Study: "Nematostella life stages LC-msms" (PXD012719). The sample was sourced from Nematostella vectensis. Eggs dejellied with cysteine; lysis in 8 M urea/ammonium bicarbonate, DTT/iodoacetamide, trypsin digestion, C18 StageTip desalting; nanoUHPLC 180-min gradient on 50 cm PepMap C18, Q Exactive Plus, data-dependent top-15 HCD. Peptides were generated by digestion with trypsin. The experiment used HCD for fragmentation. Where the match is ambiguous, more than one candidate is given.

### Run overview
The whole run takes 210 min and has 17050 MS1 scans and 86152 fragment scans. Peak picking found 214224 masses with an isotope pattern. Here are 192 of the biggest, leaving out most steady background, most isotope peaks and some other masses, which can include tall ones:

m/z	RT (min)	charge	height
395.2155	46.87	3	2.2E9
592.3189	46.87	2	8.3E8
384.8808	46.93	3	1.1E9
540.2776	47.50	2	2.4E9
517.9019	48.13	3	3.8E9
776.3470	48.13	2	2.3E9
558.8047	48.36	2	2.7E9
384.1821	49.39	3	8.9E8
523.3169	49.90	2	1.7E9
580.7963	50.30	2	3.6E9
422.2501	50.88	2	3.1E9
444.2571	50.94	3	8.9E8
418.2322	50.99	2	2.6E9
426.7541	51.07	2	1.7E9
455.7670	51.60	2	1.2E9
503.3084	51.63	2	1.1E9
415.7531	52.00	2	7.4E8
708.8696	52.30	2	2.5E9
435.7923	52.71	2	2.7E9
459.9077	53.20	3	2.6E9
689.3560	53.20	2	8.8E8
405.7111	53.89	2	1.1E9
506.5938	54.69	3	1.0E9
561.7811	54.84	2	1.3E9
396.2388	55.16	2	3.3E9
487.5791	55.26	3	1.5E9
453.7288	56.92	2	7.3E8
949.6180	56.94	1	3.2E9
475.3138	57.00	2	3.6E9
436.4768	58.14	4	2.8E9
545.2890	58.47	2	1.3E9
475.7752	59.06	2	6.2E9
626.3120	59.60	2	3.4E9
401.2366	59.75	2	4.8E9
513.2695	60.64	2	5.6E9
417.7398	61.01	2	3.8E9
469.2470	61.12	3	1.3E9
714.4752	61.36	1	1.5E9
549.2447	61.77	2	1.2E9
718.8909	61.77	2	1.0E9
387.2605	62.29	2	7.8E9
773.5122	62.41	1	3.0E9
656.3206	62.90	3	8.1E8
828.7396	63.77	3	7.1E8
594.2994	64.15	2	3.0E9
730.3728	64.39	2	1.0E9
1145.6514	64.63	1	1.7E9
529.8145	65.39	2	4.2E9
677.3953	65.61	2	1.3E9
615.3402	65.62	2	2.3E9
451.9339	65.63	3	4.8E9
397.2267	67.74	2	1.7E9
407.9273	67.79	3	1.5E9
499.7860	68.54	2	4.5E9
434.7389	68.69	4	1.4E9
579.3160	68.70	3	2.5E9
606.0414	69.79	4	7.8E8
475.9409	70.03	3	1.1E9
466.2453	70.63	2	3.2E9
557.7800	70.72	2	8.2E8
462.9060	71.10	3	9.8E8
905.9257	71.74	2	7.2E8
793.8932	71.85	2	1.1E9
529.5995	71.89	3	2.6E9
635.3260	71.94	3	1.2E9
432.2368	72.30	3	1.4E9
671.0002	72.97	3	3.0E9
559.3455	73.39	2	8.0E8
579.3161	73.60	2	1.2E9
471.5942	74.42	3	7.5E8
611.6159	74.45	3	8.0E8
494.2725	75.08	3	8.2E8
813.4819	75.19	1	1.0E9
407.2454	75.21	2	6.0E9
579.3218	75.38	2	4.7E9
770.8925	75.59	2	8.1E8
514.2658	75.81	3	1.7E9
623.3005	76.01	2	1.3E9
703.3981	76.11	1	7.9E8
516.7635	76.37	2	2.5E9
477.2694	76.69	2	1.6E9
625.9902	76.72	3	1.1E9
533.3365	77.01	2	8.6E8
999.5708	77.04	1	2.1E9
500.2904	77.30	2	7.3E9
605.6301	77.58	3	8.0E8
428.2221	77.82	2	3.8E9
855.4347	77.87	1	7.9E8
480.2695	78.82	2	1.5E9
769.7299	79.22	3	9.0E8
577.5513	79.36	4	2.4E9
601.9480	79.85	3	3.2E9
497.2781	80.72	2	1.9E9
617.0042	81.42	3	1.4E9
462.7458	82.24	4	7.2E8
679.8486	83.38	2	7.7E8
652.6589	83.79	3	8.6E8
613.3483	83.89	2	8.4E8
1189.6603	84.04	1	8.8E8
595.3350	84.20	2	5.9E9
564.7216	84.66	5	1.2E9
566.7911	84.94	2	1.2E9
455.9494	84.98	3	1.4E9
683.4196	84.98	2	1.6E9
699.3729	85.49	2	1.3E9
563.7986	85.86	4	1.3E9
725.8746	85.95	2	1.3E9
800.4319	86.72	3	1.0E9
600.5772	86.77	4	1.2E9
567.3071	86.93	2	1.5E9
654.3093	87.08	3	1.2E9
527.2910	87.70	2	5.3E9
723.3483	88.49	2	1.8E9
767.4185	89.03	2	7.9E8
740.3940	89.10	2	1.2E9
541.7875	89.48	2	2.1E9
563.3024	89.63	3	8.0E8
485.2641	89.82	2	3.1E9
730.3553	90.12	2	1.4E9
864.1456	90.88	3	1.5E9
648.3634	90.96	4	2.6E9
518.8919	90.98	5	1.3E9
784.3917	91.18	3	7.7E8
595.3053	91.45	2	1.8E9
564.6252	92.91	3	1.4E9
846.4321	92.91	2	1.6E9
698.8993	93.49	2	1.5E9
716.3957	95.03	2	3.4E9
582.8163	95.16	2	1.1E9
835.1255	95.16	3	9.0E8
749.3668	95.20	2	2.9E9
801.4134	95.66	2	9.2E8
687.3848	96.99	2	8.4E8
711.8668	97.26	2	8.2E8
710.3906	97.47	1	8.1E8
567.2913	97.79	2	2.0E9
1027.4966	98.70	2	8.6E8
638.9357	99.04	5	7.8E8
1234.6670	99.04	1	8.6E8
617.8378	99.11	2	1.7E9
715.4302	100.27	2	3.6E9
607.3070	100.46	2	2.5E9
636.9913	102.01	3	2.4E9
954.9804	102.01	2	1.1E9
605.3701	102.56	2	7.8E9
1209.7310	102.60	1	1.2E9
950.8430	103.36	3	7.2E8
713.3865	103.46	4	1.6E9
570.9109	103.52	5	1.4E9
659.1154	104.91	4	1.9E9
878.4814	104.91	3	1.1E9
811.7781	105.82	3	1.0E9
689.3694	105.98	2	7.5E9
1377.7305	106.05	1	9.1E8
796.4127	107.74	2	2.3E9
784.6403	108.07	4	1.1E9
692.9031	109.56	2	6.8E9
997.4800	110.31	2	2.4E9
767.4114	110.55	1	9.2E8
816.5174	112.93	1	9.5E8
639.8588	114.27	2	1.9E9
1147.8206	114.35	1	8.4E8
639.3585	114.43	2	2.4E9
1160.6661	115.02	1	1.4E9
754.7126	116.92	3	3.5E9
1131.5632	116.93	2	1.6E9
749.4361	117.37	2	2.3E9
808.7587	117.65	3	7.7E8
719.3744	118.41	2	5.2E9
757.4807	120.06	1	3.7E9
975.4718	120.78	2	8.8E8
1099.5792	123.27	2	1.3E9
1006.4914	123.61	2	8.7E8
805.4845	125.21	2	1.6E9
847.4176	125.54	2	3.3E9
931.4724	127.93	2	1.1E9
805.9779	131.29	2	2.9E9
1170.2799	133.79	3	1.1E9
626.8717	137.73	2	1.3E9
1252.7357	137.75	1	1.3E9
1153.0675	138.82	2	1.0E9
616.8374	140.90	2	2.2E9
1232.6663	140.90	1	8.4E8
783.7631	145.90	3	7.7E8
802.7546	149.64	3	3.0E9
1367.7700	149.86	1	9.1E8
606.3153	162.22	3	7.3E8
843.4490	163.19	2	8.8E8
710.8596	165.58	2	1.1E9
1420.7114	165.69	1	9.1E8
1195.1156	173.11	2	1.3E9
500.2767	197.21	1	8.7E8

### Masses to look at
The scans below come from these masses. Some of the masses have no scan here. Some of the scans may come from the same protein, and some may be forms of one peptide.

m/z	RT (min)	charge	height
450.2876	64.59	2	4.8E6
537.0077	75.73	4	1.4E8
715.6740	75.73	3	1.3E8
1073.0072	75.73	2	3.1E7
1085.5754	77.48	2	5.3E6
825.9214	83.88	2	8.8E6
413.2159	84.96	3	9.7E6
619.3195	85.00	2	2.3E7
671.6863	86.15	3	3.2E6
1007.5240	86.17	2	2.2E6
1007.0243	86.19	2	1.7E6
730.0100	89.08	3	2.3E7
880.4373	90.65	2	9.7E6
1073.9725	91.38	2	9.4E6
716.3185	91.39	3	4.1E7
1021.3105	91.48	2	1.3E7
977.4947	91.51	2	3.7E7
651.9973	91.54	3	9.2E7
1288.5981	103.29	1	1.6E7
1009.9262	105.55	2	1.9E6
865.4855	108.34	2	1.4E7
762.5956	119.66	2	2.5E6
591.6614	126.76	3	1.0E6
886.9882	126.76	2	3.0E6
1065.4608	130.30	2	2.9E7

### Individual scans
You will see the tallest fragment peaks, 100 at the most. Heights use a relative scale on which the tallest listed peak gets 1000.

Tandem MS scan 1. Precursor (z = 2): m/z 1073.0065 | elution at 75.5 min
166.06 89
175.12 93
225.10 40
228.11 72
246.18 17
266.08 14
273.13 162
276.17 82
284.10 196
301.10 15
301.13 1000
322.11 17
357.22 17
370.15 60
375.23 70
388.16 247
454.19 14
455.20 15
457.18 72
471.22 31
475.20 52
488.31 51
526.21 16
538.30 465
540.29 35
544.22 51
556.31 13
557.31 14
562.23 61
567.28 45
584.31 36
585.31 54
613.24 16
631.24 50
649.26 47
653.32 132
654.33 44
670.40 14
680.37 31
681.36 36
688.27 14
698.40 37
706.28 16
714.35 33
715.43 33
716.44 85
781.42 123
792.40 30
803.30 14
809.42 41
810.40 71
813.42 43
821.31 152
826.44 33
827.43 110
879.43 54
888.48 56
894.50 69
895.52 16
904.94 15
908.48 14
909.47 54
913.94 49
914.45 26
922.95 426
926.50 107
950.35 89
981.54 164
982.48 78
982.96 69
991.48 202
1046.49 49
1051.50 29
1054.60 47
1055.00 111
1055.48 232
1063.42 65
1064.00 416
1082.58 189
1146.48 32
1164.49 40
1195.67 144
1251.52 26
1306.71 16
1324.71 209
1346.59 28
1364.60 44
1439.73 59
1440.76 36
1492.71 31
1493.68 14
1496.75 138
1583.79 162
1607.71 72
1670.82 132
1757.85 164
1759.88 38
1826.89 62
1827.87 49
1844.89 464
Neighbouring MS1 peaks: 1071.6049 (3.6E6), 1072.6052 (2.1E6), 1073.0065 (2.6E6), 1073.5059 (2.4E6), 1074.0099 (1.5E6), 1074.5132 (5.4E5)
Peak identities: 175.12 y1 | 225.10 internal HS | 273.13 a2 | 276.17 y2 | 301.13 b2 | 357.22 internal LKD | 370.15 b3-H2O | 375.23 y3 | 388.16 b3 | 457.18 b4-H2O | 475.20 b4 | 538.30 y4 | 544.22 b5-H2O | 562.23 b5 | 631.24 b6-H2O | 649.26 b6 | 653.32 y5 | 688.27 b7-H2O | 706.28 b7 | 781.42 y6 | 792.40 y14(2+) | 803.30 b8-H2O | 821.31 b8 | 879.43 y16(2+) | 894.50 y7 | 913.94 y17-H2O(2+) | 922.95 y17(2+) | 950.35 b9 | 981.54 y8 | 982.48 y18-H2O(2+) | 982.96 y18-NH3(2+) | 991.48 y18(2+) | 1063.42 b10 | 1064.00 precursor-H2O(2+) | 1082.58 y9 | 1146.48 b11-H2O | 1164.49 b11 | 1195.67 y10 | 1251.52 b12 | 1306.71 y11-H2O | 1324.71 y11 | 1346.59 b13-H2O | 1364.60 b13 | 1439.73 y12 | 1496.75 y13 | 1583.79 y14 | 1607.71 b15 | 1670.82 y15 | 1757.85 y16 | 1826.89 y17-H2O | 1827.87 y17-NH3 | 1844.89 y17
Best candidate: YHSSSSGDELTSLKDYVTR
Estimated confidence: very high
Also possible: none found
Source protein: Histidine kinase/HSP90-like ATPase domain-containing protein (NEMVEDRAFT_v1g178640, A7RJ66)

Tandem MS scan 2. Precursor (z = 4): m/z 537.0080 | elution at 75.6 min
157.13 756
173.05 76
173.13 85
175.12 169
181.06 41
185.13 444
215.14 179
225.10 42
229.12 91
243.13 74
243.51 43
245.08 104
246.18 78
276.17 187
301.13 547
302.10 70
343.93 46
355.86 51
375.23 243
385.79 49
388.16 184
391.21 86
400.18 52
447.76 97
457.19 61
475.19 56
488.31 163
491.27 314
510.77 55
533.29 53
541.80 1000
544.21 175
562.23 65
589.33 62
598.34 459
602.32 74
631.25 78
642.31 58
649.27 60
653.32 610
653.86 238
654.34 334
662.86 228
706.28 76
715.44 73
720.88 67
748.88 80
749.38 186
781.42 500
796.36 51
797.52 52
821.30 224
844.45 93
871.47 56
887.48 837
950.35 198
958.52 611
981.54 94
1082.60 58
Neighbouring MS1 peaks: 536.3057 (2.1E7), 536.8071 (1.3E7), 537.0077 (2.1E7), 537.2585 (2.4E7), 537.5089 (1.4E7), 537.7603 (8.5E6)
Same neutral mass as scan 1, at another charge and at about the same time. Shared peaks include that scan's b9, y1, y2, y3, y5, y6, y8 and y9.
Peak identities: 173.05 internal GD | 175.12 y1 | 215.14 internal LT | 225.10 internal HS | 243.13 internal EL | 245.08 internal DE | 276.17 y2 | 301.13 b2 | 302.10 internal GDE | 375.23 y3 | 388.16 b3 | 391.21 y6(2+) | 447.76 y7(2+) | 457.19 b4-H2O | 475.19 b4 | 491.27 y8(2+) | 533.29 y9-NH3(2+) | 541.80 y9(2+) | 544.21 b5-H2O | 562.23 b5 | 589.33 y10-H2O(2+) | 598.34 y10(2+) | 631.25 b6-H2O | 649.27 b6 | 653.32 y5 | 653.86 y11-H2O(2+) | 654.34 y11-NH3(2+) | 662.86 y11(2+) | 706.28 b7 | 748.88 y13(2+) | 781.42 y6 | 821.30 b8 | 950.35 b9 | 981.54 y8 | 1082.60 y9
Best candidate: YHSSSSGDELTSLKDYVTR
Estimated confidence: very high
Also possible: none found
Source protein: Histidine kinase/HSP90-like ATPase domain-containing protein (NEMVEDRAFT_v1g178640, A7RJ66)
Further peaks fit a co-eluting peptide: LAGDNLLEVK, charge 2, m/z 536.31; its peaks: 185.13 b2 | 246.18 y2 | 488.31 y4 | 715.44 y6 | 887.48 y8 | 958.52 y9

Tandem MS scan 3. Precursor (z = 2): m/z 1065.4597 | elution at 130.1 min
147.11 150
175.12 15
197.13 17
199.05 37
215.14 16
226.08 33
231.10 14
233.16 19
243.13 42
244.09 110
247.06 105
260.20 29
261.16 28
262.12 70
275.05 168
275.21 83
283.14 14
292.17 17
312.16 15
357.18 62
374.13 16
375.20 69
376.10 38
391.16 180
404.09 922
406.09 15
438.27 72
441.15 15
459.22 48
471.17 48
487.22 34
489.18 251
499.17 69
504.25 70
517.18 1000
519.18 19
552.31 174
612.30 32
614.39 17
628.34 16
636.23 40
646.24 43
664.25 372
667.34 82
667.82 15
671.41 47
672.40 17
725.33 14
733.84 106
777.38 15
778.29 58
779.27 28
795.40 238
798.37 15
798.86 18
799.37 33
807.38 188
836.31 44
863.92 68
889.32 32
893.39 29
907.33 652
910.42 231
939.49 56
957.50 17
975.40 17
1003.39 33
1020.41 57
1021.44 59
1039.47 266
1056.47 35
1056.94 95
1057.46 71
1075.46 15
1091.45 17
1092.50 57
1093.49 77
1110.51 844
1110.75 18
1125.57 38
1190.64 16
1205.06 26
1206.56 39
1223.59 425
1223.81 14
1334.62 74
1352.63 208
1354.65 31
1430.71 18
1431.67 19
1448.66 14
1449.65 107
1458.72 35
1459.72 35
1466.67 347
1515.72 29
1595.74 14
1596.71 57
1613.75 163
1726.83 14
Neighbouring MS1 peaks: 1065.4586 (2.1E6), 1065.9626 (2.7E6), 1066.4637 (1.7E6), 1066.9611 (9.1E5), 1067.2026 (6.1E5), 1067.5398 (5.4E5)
Peak identities: 147.11 y1 | 215.14 internal EL-CO | 226.08 internal NE-H2O | 233.16 internal LF-CO | 243.13 internal EL | 244.09 internal NE | 247.06 a2 | 261.16 internal LF | 262.12 internal FN | 275.05 b2 | 275.21 y2 | 292.17 internal YK | 357.18 internal NEI | 375.20 internal LFN | 376.10 a3 | 391.16 internal FNE | 404.09 b3 | 438.27 y3 | 489.18 a4 | 499.17 b4-H2O | 504.25 internal ELFN | 517.18 b4 | 552.31 y4 | 612.30 y10(2+) | 646.24 b5-H2O | 664.25 b5 | 667.34 y5 | 667.82 y11-H2O(2+) | 725.33 y12-NH3(2+) | 733.84 y12(2+) | 777.38 y6-H2O | 778.29 b6 | 795.40 y6 | 798.37 y13-H2O(2+) | 798.86 y13-NH3(2+) | 799.37 y13-NH3(2+) M+1 | 807.38 y13(2+) | 863.92 y14(2+) | 889.32 b7-H2O | 907.33 b7 | 910.42 y7 | 1003.39 b8-NH3 | 1020.41 b8 | 1039.47 y8 | 1056.47 precursor-H2O(2+) | 1056.94 precursor-NH3(2+) | 1091.45 b9 | 1092.50 y9-H2O | 1093.49 y9-NH3 | 1110.51 y9 | 1206.56 y10-NH3 | 1223.59 y10 | 1334.62 y11-H2O | 1352.63 y11 | 1448.66 y12-H2O | 1449.65 y12-NH3 | 1466.67 y12 | 1595.74 y13-H2O | 1596.71 y13-NH3 | 1613.75 y13 | 1726.83 y14
Best candidate: C[+39.9949]MELFNEIAEDQDNYKK
Estimated confidence: moderate
Also possible: none found
Source protein: Histidine kinase/HSP90-like ATPase domain-containing protein (NEMVEDRAFT_v1g178640, A7RJ66), if the peptide is right

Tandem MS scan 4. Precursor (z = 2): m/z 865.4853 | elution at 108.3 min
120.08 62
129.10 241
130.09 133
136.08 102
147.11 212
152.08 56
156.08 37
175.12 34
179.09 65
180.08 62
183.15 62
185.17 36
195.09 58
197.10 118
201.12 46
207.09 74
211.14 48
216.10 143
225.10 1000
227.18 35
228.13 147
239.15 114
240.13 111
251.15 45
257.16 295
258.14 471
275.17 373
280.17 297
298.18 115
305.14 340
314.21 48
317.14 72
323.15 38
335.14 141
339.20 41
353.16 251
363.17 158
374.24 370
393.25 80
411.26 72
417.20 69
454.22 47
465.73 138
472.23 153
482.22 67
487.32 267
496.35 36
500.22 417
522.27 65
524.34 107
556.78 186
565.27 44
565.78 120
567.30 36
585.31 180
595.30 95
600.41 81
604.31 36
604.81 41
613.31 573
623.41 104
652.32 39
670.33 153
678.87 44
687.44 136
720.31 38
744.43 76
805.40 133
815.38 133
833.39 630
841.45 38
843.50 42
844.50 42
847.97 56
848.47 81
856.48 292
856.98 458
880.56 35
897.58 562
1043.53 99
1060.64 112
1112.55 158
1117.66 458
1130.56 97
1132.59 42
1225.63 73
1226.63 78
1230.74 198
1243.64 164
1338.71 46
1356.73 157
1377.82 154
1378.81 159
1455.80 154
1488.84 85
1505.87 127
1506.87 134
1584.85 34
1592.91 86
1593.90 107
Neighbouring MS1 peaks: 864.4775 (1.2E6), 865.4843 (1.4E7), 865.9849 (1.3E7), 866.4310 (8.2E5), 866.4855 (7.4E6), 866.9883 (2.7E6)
Peak identities: 120.08 Imm-F | 129.10 y1-H2O | 130.09 y1-NH3 | 136.08 Imm-Y | 147.11 y1 | 183.15 internal PL-CO | 197.10 a2 | 201.12 internal LS | 207.09 b2-H2O | 211.14 internal PL | 216.10 internal SQ | 225.10 b2 | 227.18 internal LL | 228.13 internal VQ | 257.16 y2-H2O | 258.14 y2-NH3 | 275.17 y2 | 280.17 internal PLS-H2O | 298.18 internal PLS | 314.21 internal LSL | 335.14 b3-H2O | 353.16 b3 | 363.17 internal SQF | 374.24 y3 | 411.26 internal PLSL | 417.20 b7(2+) | 465.73 b8(2+) | 472.23 a4 | 482.22 b4-H2O | 487.32 y4 | 500.22 b4 | 522.27 b9(2+) | 524.34 internal PLSLL | 556.78 b10-H2O(2+) | 565.78 b10(2+) | 585.31 a5 | 595.30 b5-H2O | 600.41 y5 | 613.31 b5 | 623.41 internal PLSLLV | 652.32 b6-H2O | 670.33 b6 | 678.87 b12(2+) | 687.44 y6 | 744.43 y13-H2O(2+) | 805.40 a7 | 815.38 b7-H2O | 833.39 b7 | 856.48 precursor-H2O(2+) | 856.98 precursor-NH3(2+) | 880.56 y8-NH3 | 897.58 y8 | 1043.53 b9 | 1060.64 y9 | 1112.55 b10-H2O | 1117.66 y10 | 1130.56 b10 | 1225.63 b11-H2O | 1226.63 b11-H2O M+1 | 1230.74 y11 | 1243.64 b11 | 1338.71 b12-H2O | 1356.73 b12 | 1377.82 y12 | 1378.81 y12 M+1 | 1455.80 b13 | 1488.84 y13-NH3 | 1505.87 y13 | 1506.87 y13 M+1 | 1592.91 y14
Best candidate: HSQFIGYPLSLLVQK
Estimated confidence: very high
Also possible: none found
Source protein: Histidine kinase/HSP90-like ATPase domain-containing protein (NEMVEDRAFT_v1g178640, A7RJ66)

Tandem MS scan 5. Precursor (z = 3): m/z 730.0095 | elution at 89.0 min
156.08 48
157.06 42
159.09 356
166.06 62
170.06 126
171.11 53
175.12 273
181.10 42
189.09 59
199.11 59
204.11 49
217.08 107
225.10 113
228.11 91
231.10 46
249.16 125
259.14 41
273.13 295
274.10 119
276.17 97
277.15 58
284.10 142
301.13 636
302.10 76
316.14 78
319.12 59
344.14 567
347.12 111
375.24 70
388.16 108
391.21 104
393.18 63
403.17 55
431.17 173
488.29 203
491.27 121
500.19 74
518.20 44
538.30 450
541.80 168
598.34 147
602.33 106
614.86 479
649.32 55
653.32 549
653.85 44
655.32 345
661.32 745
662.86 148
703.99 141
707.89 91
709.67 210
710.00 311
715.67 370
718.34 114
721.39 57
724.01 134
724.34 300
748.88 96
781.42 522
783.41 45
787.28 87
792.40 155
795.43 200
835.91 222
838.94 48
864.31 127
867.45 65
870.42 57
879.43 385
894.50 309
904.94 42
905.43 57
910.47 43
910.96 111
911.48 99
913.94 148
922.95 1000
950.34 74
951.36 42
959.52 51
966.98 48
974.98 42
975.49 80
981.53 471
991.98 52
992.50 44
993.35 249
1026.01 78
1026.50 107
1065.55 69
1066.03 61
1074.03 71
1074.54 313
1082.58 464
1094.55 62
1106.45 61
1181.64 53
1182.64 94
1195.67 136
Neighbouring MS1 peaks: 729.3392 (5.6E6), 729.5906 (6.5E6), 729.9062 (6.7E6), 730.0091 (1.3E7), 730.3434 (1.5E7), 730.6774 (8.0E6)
Against scan 2, this peptide measures about 43.00 Da heavier. Recurring here: that scan's y6(2+), y8, y8(2+), y9, y9(2+), y10(2+), y11(2+) and y13(2+). Moved by the same mass: scan 2's b2 to 344.14, b3 to 431.17, b4 to 518.20, b8 to 864.31, b9 to 993.35.
Peak identities: 175.12 y1 | 189.09 internal TS | 225.10 internal HS | 259.14 y2-NH3 | 276.17 y2 | 302.10 internal GDE | 316.14 a2 | 319.12 internal SSSG | 344.14 b2 | 347.12 internal SSGD | 375.24 y3 | 391.21 y6(2+) | 403.17 a3 | 431.17 b3 | 491.27 y8(2+) | 500.19 b4-H2O | 518.20 b4 | 538.30 y4 | 541.80 y9(2+) | 598.34 y10(2+) | 653.32 y5 | 653.85 y11-H2O(2+) | 661.32 y18(3+) | 662.86 y11(2+) | 724.01 precursor-H2O(3+) | 724.34 precursor-NH3(3+) | 748.88 y13(2+) | 781.42 y6 | 792.40 y14(2+) | 835.91 y15(2+) | 864.31 b8 | 879.43 y16(2+) | 894.50 y7 | 913.94 y17-H2O(2+) | 922.95 y17(2+) | 981.53 y8 | 993.35 b9 | 1065.55 y9-NH3 | 1082.58 y9 | 1106.45 b10 | 1195.67 y10
Best candidate: [+43.0058]-YHSSSSGDELTSLKDYVTR
Estimated confidence: moderate
Also possible: none found
Source protein: Histidine kinase/HSP90-like ATPase domain-containing protein (NEMVEDRAFT_v1g178640, A7RJ66), if the peptide is right

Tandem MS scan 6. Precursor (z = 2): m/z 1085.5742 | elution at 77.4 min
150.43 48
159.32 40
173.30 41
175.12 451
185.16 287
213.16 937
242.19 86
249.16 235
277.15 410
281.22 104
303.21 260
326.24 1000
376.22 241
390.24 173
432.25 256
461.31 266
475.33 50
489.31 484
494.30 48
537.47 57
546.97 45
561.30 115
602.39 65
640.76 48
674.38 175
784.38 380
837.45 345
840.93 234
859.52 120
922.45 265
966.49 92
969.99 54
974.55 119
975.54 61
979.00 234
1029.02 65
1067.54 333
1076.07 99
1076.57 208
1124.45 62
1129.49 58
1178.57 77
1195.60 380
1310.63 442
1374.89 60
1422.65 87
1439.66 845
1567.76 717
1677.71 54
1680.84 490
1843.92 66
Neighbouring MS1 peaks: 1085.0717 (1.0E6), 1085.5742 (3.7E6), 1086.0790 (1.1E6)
Peak identities: 175.12 y1 | 185.16 a2 | 213.16 b2 | 242.19 internal LK | 249.16 internal LY-CO | 277.15 internal LY | 303.21 y2 | 326.24 b3 | 376.22 internal VLY | 390.24 internal LYL | 432.25 y3 | 461.31 a4 | 489.31 b4 | 561.30 y4 | 602.39 b5 | 674.38 y5 | 784.38 y12(2+) | 837.45 y6 | 840.93 y13(2+) | 859.52 b7 | 922.45 y14(2+) | 966.49 y7 | 969.99 y15-H2O(2+) | 974.55 b8 | 979.00 y15(2+) | 1067.54 y8 | 1076.07 precursor-H2O(2+) | 1076.57 precursor-NH3(2+) | 1178.57 y9-NH3 | 1195.60 y9 | 1310.63 y10 | 1422.65 y11-NH3 | 1439.66 y11 | 1567.76 y12 | 1680.84 y13 | 1843.92 y14
Best candidate: IVLYLKEDQTEYLEEKR via the M+1 peak
Estimated confidence: very high
Also possible: none found
Source protein: Histidine kinase/HSP90-like ATPase domain-containing protein (NEMVEDRAFT_v1g178640, A7RJ66)

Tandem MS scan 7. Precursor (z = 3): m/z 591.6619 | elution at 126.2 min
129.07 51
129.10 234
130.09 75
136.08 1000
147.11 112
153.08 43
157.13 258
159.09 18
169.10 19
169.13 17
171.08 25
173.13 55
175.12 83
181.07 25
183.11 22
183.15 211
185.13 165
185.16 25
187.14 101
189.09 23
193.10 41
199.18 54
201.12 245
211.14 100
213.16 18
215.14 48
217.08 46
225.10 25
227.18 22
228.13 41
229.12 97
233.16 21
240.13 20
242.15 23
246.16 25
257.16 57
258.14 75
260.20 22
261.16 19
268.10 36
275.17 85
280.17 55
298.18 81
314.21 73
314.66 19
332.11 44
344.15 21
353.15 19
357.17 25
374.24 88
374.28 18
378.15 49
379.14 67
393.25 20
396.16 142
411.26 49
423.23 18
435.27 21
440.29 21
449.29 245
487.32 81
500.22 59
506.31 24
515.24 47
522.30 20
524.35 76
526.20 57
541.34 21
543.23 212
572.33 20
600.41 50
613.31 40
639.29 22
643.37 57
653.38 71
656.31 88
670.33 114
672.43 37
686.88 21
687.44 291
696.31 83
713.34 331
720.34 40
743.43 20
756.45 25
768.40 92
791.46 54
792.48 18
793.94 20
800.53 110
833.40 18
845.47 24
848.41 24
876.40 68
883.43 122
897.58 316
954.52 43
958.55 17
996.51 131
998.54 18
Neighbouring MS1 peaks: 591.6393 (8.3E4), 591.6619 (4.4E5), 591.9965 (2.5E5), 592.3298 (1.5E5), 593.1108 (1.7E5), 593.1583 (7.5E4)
Against scan 4, this peptide measures about 43.01 Da heavier. The peaks in common include scan 4's y1, y2, y3, y4, y5, y6 and y8. Moved by the same mass: scan 4's b2 to 268.10, b3 to 396.16, b4 to 543.23, b6 to 713.34, b7 to 876.40.
Peak identities: 129.10 y1-H2O | 130.09 y1-NH3 | 136.08 Imm-Y | 147.11 y1 | 153.08 a1 | 173.13 internal LS-CO | 181.07 b1 | 183.11 internal LS-H2O | 183.15 internal PL-CO | 185.16 internal LV-CO | 199.18 internal LL-CO | 201.12 internal LS | 211.14 internal PL | 213.16 internal LV | 227.18 internal LL | 228.13 internal VQ | 233.16 internal FI-CO | 257.16 y2-H2O | 258.14 y2-NH3 | 261.16 internal FI | 268.10 b2 | 275.17 y2 | 280.17 internal PLS-H2O | 298.18 internal PLS | 314.21 internal LSL | 357.17 b6(2+) | 374.24 y3 | 378.15 b3-H2O | 379.14 b3-NH3 | 396.16 b3 | 411.26 internal PLSL | 440.29 y8-H2O(2+) | 449.29 y8(2+) | 487.32 y4 | 515.24 a4 | 524.35 internal PLSLL | 526.20 b4-NH3 | 543.23 b4 | 600.41 y5 | 639.29 b5-NH3 | 687.44 y6 | 696.31 b6-NH3 | 713.34 b6 | 800.53 y7 | 848.41 a7 | 876.40 b7 | 897.58 y8
Best candidate: [+43.0058]-HSQFIGYPLSLLVQK
Estimated confidence: high
Also possible: none found
Source protein: Histidine kinase/HSP90-like ATPase domain-containing protein (NEMVEDRAFT_v1g178640, A7RJ66)

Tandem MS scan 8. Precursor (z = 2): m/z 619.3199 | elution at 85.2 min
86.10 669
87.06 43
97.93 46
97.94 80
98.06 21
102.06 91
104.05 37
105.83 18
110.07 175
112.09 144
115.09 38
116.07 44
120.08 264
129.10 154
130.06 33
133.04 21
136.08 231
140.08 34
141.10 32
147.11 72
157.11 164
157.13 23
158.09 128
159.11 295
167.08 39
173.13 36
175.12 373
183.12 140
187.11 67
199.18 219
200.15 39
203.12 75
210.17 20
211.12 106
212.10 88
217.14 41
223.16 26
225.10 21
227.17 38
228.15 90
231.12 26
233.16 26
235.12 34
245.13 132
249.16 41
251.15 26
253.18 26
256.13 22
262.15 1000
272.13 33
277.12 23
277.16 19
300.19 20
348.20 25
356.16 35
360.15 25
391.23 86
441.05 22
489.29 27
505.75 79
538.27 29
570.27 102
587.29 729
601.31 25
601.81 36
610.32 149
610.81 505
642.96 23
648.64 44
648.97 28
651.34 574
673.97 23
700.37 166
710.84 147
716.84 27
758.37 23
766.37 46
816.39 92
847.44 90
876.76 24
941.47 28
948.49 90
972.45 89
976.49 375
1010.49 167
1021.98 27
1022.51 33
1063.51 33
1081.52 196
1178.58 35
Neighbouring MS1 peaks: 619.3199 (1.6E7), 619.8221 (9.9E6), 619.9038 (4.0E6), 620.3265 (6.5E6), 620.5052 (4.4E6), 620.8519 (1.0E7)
Peak identities: 86.10 Imm-L/I | 102.06 Imm-E | 112.09 Imm-R-NH3 | 120.08 Imm-F | 157.11 y1-H2O | 158.09 y1-NH3 | 175.12 y1 | 200.15 a2 | 211.12 b2-NH3 | 228.15 b2 | 245.13 y2-NH3 | 262.15 y2 | 277.12 internal FE | 360.15 internal PFD | 505.75 y8(2+) | 538.27 y4 | 570.27 b5-NH3 | 587.29 b5 | 610.32 precursor-H2O(2+) | 610.81 precursor-NH3(2+) | 651.34 y5 | 700.37 b6 | 766.37 y6 | 847.44 b7 | 948.49 a8 | 976.49 b8 | 1010.49 y8 | 1063.51 b9 | 1081.52 y9
Best candidate: RAPFDLFESR
Estimated confidence: very high
Also possible: none found
Source protein: Histidine kinase/HSP90-like ATPase domain-containing protein (NEMVEDRAFT_v1g178640, A7RJ66)

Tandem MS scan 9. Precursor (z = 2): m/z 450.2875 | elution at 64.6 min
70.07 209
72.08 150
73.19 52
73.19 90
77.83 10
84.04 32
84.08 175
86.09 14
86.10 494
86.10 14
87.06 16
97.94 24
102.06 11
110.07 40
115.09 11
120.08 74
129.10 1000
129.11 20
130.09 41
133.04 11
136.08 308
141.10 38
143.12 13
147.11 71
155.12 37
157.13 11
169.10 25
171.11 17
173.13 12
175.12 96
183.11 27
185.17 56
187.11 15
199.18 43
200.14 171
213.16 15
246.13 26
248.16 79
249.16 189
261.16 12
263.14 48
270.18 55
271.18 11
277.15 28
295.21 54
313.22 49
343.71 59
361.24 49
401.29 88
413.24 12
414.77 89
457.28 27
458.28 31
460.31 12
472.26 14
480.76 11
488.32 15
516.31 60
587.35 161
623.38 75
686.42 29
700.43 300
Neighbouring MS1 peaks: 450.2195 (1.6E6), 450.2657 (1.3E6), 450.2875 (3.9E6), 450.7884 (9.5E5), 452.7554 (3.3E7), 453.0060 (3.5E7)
Peak identities: 84.08 Imm-K-NH3 | 86.10 Imm-L/I | 175.12 y1 | 183.11 b2-NH3 | 200.14 b2 | 271.18 y2-NH3 | 295.21 b3-H2O | 313.22 b3 | 401.29 y3 | 413.24 internal LADL | 414.77 y7(2+) | 516.31 y4 | 587.35 y5 | 700.43 y6
Best candidate: AKLADLLR
Estimated confidence: very high
Also possible: none found
Source protein: Histidine kinase/HSP90-like ATPase domain-containing protein (NEMVEDRAFT_v1g178640, A7RJ66)

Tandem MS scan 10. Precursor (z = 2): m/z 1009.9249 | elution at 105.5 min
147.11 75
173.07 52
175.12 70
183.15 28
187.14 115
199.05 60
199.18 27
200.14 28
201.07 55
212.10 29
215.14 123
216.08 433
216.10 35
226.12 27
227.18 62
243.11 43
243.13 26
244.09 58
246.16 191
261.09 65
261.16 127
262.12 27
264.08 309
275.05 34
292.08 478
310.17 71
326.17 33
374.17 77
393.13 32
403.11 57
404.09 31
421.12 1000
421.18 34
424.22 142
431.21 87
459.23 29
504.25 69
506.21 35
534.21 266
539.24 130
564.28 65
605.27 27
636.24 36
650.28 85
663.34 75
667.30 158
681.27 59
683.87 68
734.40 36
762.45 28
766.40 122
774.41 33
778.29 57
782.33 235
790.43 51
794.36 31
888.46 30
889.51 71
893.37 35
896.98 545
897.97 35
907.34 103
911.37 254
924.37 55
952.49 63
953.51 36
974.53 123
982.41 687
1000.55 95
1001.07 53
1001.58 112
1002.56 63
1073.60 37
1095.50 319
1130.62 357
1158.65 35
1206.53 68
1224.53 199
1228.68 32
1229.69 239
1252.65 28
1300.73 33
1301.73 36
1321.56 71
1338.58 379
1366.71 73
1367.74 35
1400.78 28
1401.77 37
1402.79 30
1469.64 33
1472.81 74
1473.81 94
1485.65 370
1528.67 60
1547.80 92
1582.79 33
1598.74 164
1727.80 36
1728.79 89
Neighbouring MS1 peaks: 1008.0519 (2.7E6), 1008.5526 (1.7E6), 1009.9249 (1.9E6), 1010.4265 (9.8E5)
Peak identities: 147.11 y1 | 215.14 internal EL-CO | 216.10 internal NE-CO | 243.13 internal EL | 244.09 internal NE | 261.09 internal ME | 262.12 internal FN | 264.08 a2 | 292.08 b2 | 310.17 y2 | 374.17 internal MEL | 393.13 a3 | 403.11 b3-H2O | 421.12 b3 | 424.22 y3 | 504.25 internal ELFN | 506.21 a4 | 534.21 b4 | 539.24 y4 | 650.28 y5-NH3 | 667.30 y5 | 681.27 b5 | 778.29 b6-NH3 | 782.33 y6 | 893.37 y7-H2O | 911.37 y7 | 924.37 b7 | 982.41 y8 | 1095.50 y9 | 1206.53 y10-H2O | 1224.53 y10 | 1321.56 y11-NH3 | 1338.58 y11 | 1485.65 y12 | 1598.74 y13
Best candidate: C[+57.0215]MELFNEIAEDQDNYK
Estimated confidence: very high
Also possible: none found
Source protein: Histidine kinase/HSP90-like ATPase domain-containing protein (NEMVEDRAFT_v1g178640, A7RJ66)

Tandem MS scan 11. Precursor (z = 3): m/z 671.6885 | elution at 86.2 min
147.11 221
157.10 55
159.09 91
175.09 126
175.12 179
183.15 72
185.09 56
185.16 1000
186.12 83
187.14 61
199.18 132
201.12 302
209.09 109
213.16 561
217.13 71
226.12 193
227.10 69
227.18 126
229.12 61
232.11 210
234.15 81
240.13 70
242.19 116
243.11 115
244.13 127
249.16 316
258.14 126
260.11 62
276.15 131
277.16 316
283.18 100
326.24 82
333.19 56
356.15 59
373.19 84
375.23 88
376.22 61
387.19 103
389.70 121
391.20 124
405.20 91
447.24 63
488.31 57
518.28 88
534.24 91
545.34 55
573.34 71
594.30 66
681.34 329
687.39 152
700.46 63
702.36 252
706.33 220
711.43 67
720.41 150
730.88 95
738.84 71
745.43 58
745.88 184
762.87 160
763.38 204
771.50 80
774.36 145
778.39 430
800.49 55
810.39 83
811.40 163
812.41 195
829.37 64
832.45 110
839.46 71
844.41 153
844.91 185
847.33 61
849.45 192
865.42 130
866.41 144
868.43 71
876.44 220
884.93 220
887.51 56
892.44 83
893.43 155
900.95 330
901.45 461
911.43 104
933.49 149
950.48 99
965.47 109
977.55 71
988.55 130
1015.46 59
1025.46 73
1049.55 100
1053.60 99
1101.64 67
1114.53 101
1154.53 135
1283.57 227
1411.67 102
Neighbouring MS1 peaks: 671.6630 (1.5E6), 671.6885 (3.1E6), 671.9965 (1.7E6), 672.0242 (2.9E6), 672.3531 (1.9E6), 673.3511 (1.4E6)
Peak identities: 147.11 y1 | 185.16 a2 | 213.16 b2 | 258.14 y2-H2O | 276.15 y2 | 326.24 b3 | 376.22 internal VLY | 387.19 y3-H2O | 405.20 y3 | 518.28 y4 | 681.34 y5 | 706.33 y11(2+) | 762.87 y12(2+) | 763.38 y12(2+) M+1 | 810.39 y6 | 844.41 y13(2+) | 844.91 y13(2+) M+1 | 892.44 y14-NH3(2+) | 893.43 y7-H2O | 900.95 y14(2+) | 901.45 y14(2+) M+1 | 911.43 y7 | 950.48 y15(2+) | 1154.53 y9 | 1283.57 y10 | 1411.67 y11
Best candidate: IVLYLKEDQTEYLEEK
Estimated confidence: very high
Also possible: none found
Source protein: Histidine kinase/HSP90-like ATPase domain-containing protein (NEMVEDRAFT_v1g178640, A7RJ66)

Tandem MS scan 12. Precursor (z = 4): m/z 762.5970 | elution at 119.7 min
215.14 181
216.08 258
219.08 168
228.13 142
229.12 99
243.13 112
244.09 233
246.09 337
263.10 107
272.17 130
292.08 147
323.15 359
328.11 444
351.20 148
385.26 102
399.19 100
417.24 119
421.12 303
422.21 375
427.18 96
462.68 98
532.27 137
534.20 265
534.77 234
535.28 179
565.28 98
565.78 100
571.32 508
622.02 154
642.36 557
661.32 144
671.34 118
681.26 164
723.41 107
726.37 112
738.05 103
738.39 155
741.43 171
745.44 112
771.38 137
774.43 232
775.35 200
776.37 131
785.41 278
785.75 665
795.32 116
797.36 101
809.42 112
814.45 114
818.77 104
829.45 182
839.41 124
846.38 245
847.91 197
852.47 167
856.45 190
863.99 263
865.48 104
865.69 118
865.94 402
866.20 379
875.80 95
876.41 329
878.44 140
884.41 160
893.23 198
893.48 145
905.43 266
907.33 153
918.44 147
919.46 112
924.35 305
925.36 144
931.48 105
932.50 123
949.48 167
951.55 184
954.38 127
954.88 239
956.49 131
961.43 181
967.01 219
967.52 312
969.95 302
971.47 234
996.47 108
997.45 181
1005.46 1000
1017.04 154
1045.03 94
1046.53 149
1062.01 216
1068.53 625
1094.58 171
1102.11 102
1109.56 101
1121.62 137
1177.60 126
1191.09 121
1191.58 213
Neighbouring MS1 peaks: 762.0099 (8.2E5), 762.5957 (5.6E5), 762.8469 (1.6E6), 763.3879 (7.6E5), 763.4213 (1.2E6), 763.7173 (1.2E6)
Peak identities: 292.08 b2 | 351.20 y3 | 421.12 b3 | 534.20 b4 | 726.37 y11(2+) | 771.38 y6 | 795.32 b6 | 839.41 y13-NH3(2+) | 847.91 y13(2+) | 905.43 y14(2+) | 907.33 b7-NH3 | 918.44 y7 | 961.43 y15-NH3(2+) | 969.95 y15(2+) | 996.47 y16-H2O(2+) | 1005.46 y16(2+) | 1046.53 y8 | 1062.01 y17(2+)
Best candidate: C[+57.0215]MELFNEIAEDQDNYKKFYEQFGK via the M+1 peak
Estimated confidence: very high
Also possible: none found
Source protein: Histidine kinase/HSP90-like ATPase domain-containing protein (NEMVEDRAFT_v1g178640, A7RJ66)

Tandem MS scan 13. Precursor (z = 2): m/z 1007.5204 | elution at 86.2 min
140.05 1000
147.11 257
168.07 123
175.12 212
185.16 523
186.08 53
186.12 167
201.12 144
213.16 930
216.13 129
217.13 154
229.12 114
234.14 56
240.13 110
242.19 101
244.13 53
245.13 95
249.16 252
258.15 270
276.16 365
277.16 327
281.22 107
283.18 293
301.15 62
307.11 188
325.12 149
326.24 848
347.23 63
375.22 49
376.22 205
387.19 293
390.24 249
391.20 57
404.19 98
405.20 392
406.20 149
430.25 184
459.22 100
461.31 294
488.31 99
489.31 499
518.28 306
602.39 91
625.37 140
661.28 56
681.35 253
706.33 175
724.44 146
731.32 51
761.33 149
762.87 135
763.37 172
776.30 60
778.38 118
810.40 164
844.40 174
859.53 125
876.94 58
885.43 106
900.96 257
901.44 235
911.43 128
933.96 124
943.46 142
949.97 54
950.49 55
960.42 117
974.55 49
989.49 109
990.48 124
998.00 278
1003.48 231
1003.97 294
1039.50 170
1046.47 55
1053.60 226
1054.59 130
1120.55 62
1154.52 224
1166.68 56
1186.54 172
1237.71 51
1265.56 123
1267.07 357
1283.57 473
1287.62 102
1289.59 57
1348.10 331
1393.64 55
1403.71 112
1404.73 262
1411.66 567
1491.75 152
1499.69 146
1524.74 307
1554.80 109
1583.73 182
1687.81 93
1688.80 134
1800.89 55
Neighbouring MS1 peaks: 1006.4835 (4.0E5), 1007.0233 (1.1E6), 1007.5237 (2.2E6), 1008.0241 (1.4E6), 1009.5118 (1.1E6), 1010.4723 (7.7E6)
Peak identities: 147.11 y1 | 185.16 a2 | 213.16 b2 | 242.19 internal LK | 249.16 internal LY-CO | 258.15 y2-H2O | 276.16 y2 | 277.16 internal LY | 326.24 b3 | 376.22 internal VLY | 387.19 y3-H2O | 390.24 internal LYL | 405.20 y3 | 406.20 internal EYL | 489.31 b4 | 518.28 y4 | 602.39 b5 | 681.35 y5 | 706.33 y11(2+) | 762.87 y12(2+) | 763.37 y12(2+) M+1 | 810.40 y6 | 844.40 y13(2+) | 859.53 b7 | 900.96 y14(2+) | 911.43 y7 | 933.96 b15(2+) | 950.49 y15(2+) | 974.55 b8 | 1039.50 y8 | 1154.52 y9 | 1265.56 y10-H2O | 1283.57 y10 | 1393.64 y11-H2O | 1411.66 y11 | 1524.74 y12 | 1687.81 y13 | 1688.80 y13 M+1 | 1800.89 y14
Best candidate: IVLYLKEDQTEYLEEK via the M+1 peak
Estimated confidence: high
Also possible: none found
Source protein: Histidine kinase/HSP90-like ATPase domain-containing protein (NEMVEDRAFT_v1g178640, A7RJ66)

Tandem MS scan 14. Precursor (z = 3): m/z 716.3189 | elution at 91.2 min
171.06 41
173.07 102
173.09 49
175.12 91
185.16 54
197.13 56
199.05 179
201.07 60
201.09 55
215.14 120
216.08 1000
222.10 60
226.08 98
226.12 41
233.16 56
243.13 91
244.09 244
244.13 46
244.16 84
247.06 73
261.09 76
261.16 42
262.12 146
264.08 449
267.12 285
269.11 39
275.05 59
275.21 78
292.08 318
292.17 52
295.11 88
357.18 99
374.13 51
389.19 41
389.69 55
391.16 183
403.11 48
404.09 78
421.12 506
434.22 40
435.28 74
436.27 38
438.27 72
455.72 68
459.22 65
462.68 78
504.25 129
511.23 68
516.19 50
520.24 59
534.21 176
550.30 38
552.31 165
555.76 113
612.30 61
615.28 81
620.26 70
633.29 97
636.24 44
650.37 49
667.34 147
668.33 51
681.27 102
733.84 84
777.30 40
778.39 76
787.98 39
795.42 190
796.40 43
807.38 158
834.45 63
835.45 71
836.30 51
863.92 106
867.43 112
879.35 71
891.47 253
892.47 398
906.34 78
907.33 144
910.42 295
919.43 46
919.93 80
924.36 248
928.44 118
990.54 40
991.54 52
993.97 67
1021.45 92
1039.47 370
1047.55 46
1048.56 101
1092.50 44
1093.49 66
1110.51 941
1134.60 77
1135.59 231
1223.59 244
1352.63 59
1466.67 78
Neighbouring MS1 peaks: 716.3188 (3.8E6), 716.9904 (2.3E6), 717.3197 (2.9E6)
Compared with scan 10, the neutral mass is about 128.10 Da heavier. Recurring here: that scan's b2, b3, b4, b5 and b7. Moved by the same mass: scan 10's y1 to 275.21 (y2 here), y2 to 438.27 (y3 here), y3 to 552.31 (y4 here), y4 to 667.34 (y5 here), y6 to 910.42 (y7 here).
Peak identities: 173.09 internal AE-CO | 201.09 internal AE | 215.14 internal EL-CO | 226.08 internal NE-H2O | 233.16 internal LF-CO | 243.13 internal EL | 244.09 internal NE | 261.09 internal ME | 261.16 internal LF | 262.12 internal FN | 264.08 a2 | 275.21 y2 | 292.08 b2 | 292.17 internal YK | 357.18 internal NEI | 389.69 y6-NH3(2+) | 391.16 internal FNE | 403.11 b3-H2O | 421.12 b3 | 438.27 y3 | 455.72 y7(2+) | 504.25 internal ELFN | 511.23 y8-H2O(2+) | 516.19 b4-H2O | 520.24 y8(2+) | 534.21 b4 | 552.31 y4 | 555.76 y9(2+) | 612.30 y10(2+) | 667.34 y5 | 681.27 b5 | 733.84 y12(2+) | 777.30 b6-H2O | 807.38 y13(2+) | 863.92 y14(2+) | 906.34 b7-H2O | 907.33 b7-NH3 | 910.42 y7 | 919.43 y15-H2O(2+) | 919.93 y15-NH3(2+) | 924.36 b7 | 928.44 y15(2+) | 993.97 y16(2+) | 1039.47 y8 | 1092.50 y9-H2O | 1093.49 y9-NH3 | 1110.51 y9 | 1223.59 y10 | 1352.63 y11 | 1466.67 y12
Best candidate: C[+57.0215]MELFNEIAEDQDNYKK
Estimated confidence: very high
Also possible: none found
Source protein: Histidine kinase/HSP90-like ATPase domain-containing protein (NEMVEDRAFT_v1g178640, A7RJ66)

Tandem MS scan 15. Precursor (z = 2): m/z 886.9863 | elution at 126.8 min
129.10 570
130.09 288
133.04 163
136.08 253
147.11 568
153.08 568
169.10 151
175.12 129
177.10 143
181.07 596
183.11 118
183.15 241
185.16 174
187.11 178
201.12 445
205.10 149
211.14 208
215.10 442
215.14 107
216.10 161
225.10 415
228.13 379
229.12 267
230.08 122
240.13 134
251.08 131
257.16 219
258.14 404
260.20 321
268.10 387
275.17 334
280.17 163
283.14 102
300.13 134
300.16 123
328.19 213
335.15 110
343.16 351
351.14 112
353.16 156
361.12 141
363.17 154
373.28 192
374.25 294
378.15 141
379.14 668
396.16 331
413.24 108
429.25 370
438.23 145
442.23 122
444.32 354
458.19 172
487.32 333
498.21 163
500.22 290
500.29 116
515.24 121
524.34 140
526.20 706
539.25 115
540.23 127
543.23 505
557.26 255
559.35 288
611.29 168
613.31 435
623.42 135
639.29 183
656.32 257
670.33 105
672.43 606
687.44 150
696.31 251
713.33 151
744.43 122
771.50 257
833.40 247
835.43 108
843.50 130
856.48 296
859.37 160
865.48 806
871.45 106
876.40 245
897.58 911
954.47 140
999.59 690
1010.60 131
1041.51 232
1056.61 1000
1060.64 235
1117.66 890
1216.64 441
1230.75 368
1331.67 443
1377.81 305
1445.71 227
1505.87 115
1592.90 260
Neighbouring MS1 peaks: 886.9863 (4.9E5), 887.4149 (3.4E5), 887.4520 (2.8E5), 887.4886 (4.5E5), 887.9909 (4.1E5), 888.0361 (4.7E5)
The same neutral mass as scan 7, at another charge. Shared peaks include that scan's b6, b7, y1, y2, y3, y4, y6 and y8.
Peak identities: 129.10 y1-H2O | 130.09 y1-NH3 | 136.08 Imm-Y | 147.11 y1 | 153.08 a1 | 181.07 b1 | 257.16 y2-H2O | 258.14 y2-NH3 | 268.10 b2 | 275.17 y2 | 363.17 internal SQF | 374.25 y3 | 378.15 b3-H2O | 379.14 b3-NH3 | 396.16 b3 | 487.32 y4 | 515.24 a4 | 524.34 internal PLSLL | 526.20 b4-NH3 | 543.23 b4 | 623.42 internal PLSLLV | 639.29 b5-NH3 | 656.32 b5 | 687.44 y6 | 696.31 b6-NH3 | 713.33 b6 | 744.43 y13-H2O(2+) | 859.37 b7-NH3 | 876.40 b7 | 897.58 y8 | 1060.64 y9 | 1117.66 y10 | 1230.75 y11 | 1377.81 y12 | 1505.87 y13 | 1592.90 y14
Best candidate: [+43.0058]-HSQFIGYPLSLLVQK
Estimated confidence: high
Also possible: none found
Source protein: Histidine kinase/HSP90-like ATPase domain-containing protein (NEMVEDRAFT_v1g178640, A7RJ66)

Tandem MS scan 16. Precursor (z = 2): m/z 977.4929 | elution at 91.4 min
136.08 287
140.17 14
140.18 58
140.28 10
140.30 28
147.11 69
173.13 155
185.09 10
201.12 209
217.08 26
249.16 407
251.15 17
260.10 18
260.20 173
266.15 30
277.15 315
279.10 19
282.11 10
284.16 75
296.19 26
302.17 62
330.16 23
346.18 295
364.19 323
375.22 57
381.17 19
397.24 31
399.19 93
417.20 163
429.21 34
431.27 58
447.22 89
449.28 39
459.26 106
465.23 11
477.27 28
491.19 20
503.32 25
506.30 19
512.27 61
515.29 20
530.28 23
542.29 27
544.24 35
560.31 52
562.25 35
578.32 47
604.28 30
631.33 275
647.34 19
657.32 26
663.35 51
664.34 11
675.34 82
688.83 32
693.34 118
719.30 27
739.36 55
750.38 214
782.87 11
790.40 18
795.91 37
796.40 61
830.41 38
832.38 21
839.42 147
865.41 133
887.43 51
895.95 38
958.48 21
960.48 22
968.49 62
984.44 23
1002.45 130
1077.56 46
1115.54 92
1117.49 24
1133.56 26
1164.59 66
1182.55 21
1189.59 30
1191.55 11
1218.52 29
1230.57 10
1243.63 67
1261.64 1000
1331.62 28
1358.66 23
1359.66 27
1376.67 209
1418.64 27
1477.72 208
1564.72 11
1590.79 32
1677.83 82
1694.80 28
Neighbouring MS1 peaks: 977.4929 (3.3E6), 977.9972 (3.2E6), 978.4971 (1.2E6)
Peak identities: 136.08 Imm-Y | 147.11 y1 | 173.13 internal LS-CO | 185.09 internal PS | 201.12 internal LS | 217.08 internal TD | 249.16 a2 | 260.20 y2 | 266.15 internal PSV-H2O | 277.15 b2 | 284.16 internal PSV | 302.17 internal SLT | 346.18 b3-H2O | 364.19 b3 | 375.22 y3 | 397.24 internal PSVL | 399.19 internal DPSV | 417.20 internal SLTD | 449.28 a4 | 459.26 b4-H2O | 477.27 b4 | 503.32 y4 | 512.27 internal PSVLD | 530.28 y9-H2O(2+) | 560.31 b5-H2O | 578.32 b5 | 631.33 y11(2+) | 663.35 y5 | 675.34 b6-H2O | 688.83 y12(2+) | 693.34 b6 | 739.36 y13(2+) | 750.38 y6 | 790.40 b7 | 795.91 y14(2+) | 796.40 y14(2+) M+1 | 830.41 y15-H2O(2+) | 839.42 y15(2+) | 865.41 y7 | 958.48 b9-H2O | 960.48 y8-H2O | 968.49 precursor-H2O(2+) | 1077.56 y9 | 1164.59 y10 | 1243.63 y11-H2O | 1261.64 y11 | 1358.66 y12-H2O | 1359.66 y12-NH3 | 1376.67 y12 | 1477.72 y13 | 1677.83 y15 | 1694.80 b15
Best candidate: YLSLTDPSVLDSC[+57.0215]KDLK
Estimated confidence: very high
Also possible: none found
Source protein: Histidine kinase/HSP90-like ATPase domain-containing protein (NEMVEDRAFT_v1g178640, A7RJ66)

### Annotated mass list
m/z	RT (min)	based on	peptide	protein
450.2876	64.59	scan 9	AKLADLLR	Histidine kinase/HSP90-like ATPase domain-containing protein (A7RJ66)
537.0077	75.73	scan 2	YHSSSSGDELTSLKDYVTR	Histidine kinase/HSP90-like ATPase domain-containing protein (A7RJ66)
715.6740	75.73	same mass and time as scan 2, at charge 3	YHSSSSGDELTSLKDYVTR	Histidine kinase/HSP90-like ATPase domain-containing protein (A7RJ66)
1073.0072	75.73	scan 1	YHSSSSGDELTSLKDYVTR	Histidine kinase/HSP90-like ATPase domain-containing protein (A7RJ66)
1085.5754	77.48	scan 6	IVLYLKEDQTEYLEEKR via the M+1 peak	Histidine kinase/HSP90-like ATPase domain-containing protein (A7RJ66)
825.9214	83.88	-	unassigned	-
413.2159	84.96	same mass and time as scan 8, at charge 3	RAPFDLFESR	Histidine kinase/HSP90-like ATPase domain-containing protein (A7RJ66)
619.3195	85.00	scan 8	RAPFDLFESR	Histidine kinase/HSP90-like ATPase domain-containing protein (A7RJ66)
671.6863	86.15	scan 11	IVLYLKEDQTEYLEEK	Histidine kinase/HSP90-like ATPase domain-containing protein (A7RJ66)
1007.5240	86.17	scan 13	IVLYLKEDQTEYLEEK via the M+1 peak	Histidine kinase/HSP90-like ATPase domain-containing protein (A7RJ66)
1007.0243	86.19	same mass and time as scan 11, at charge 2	IVLYLKEDQTEYLEEK	Histidine kinase/HSP90-like ATPase domain-containing protein (A7RJ66)
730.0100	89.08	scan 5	[+43.0058]-YHSSSSGDELTSLKDYVTR (uncertain)	Histidine kinase/HSP90-like ATPase domain-containing protein (A7RJ66), if the peptide is right
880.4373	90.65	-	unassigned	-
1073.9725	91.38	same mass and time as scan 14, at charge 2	C[+57.0215]MELFNEIAEDQDNYKK	Histidine kinase/HSP90-like ATPase domain-containing protein (A7RJ66)
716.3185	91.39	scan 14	C[+57.0215]MELFNEIAEDQDNYKK	Histidine kinase/HSP90-like ATPase domain-containing protein (A7RJ66)
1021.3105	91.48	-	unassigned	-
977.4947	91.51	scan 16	YLSLTDPSVLDSC[+57.0215]KDLK	Histidine kinase/HSP90-like ATPase domain-containing protein (A7RJ66)
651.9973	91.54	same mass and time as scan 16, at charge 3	YLSLTDPSVLDSC[+57.0215]KDLK	Histidine kinase/HSP90-like ATPase domain-containing protein (A7RJ66)
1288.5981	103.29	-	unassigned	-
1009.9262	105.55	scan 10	C[+57.0215]MELFNEIAEDQDNYK	Histidine kinase/HSP90-like ATPase domain-containing protein (A7RJ66)
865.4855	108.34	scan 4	HSQFIGYPLSLLVQK	Histidine kinase/HSP90-like ATPase domain-containing protein (A7RJ66)
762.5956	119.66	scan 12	C[+57.0215]MELFNEIAEDQDNYKKFYEQFGK via the M+1 peak	Histidine kinase/HSP90-like ATPase domain-containing protein (A7RJ66)
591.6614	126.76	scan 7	[+43.0058]-HSQFIGYPLSLLVQK	Histidine kinase/HSP90-like ATPase domain-containing protein (A7RJ66)
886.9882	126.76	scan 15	[+43.0058]-HSQFIGYPLSLLVQK	Histidine kinase/HSP90-like ATPase domain-containing protein (A7RJ66)
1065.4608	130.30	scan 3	C[+39.9949]MELFNEIAEDQDNYKK (uncertain)	Histidine kinase/HSP90-like ATPase domain-containing protein (A7RJ66), if the peptide is right

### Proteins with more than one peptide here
- Scans 1, 2, 4, 6, 7, 8, 9, 10, 11, 12, 13, 14, 15 and 16: 10 peptides of Histidine kinase/HSP90-like ATPase domain-containing protein (NEMVEDRAFT_v1g178640, A7RJ66). These scans cover residues 60-76, 185-201, 209-223, 340-349, 414-437 and 451-477 of its 727 residues. Scans 3 and 5 may belong here too.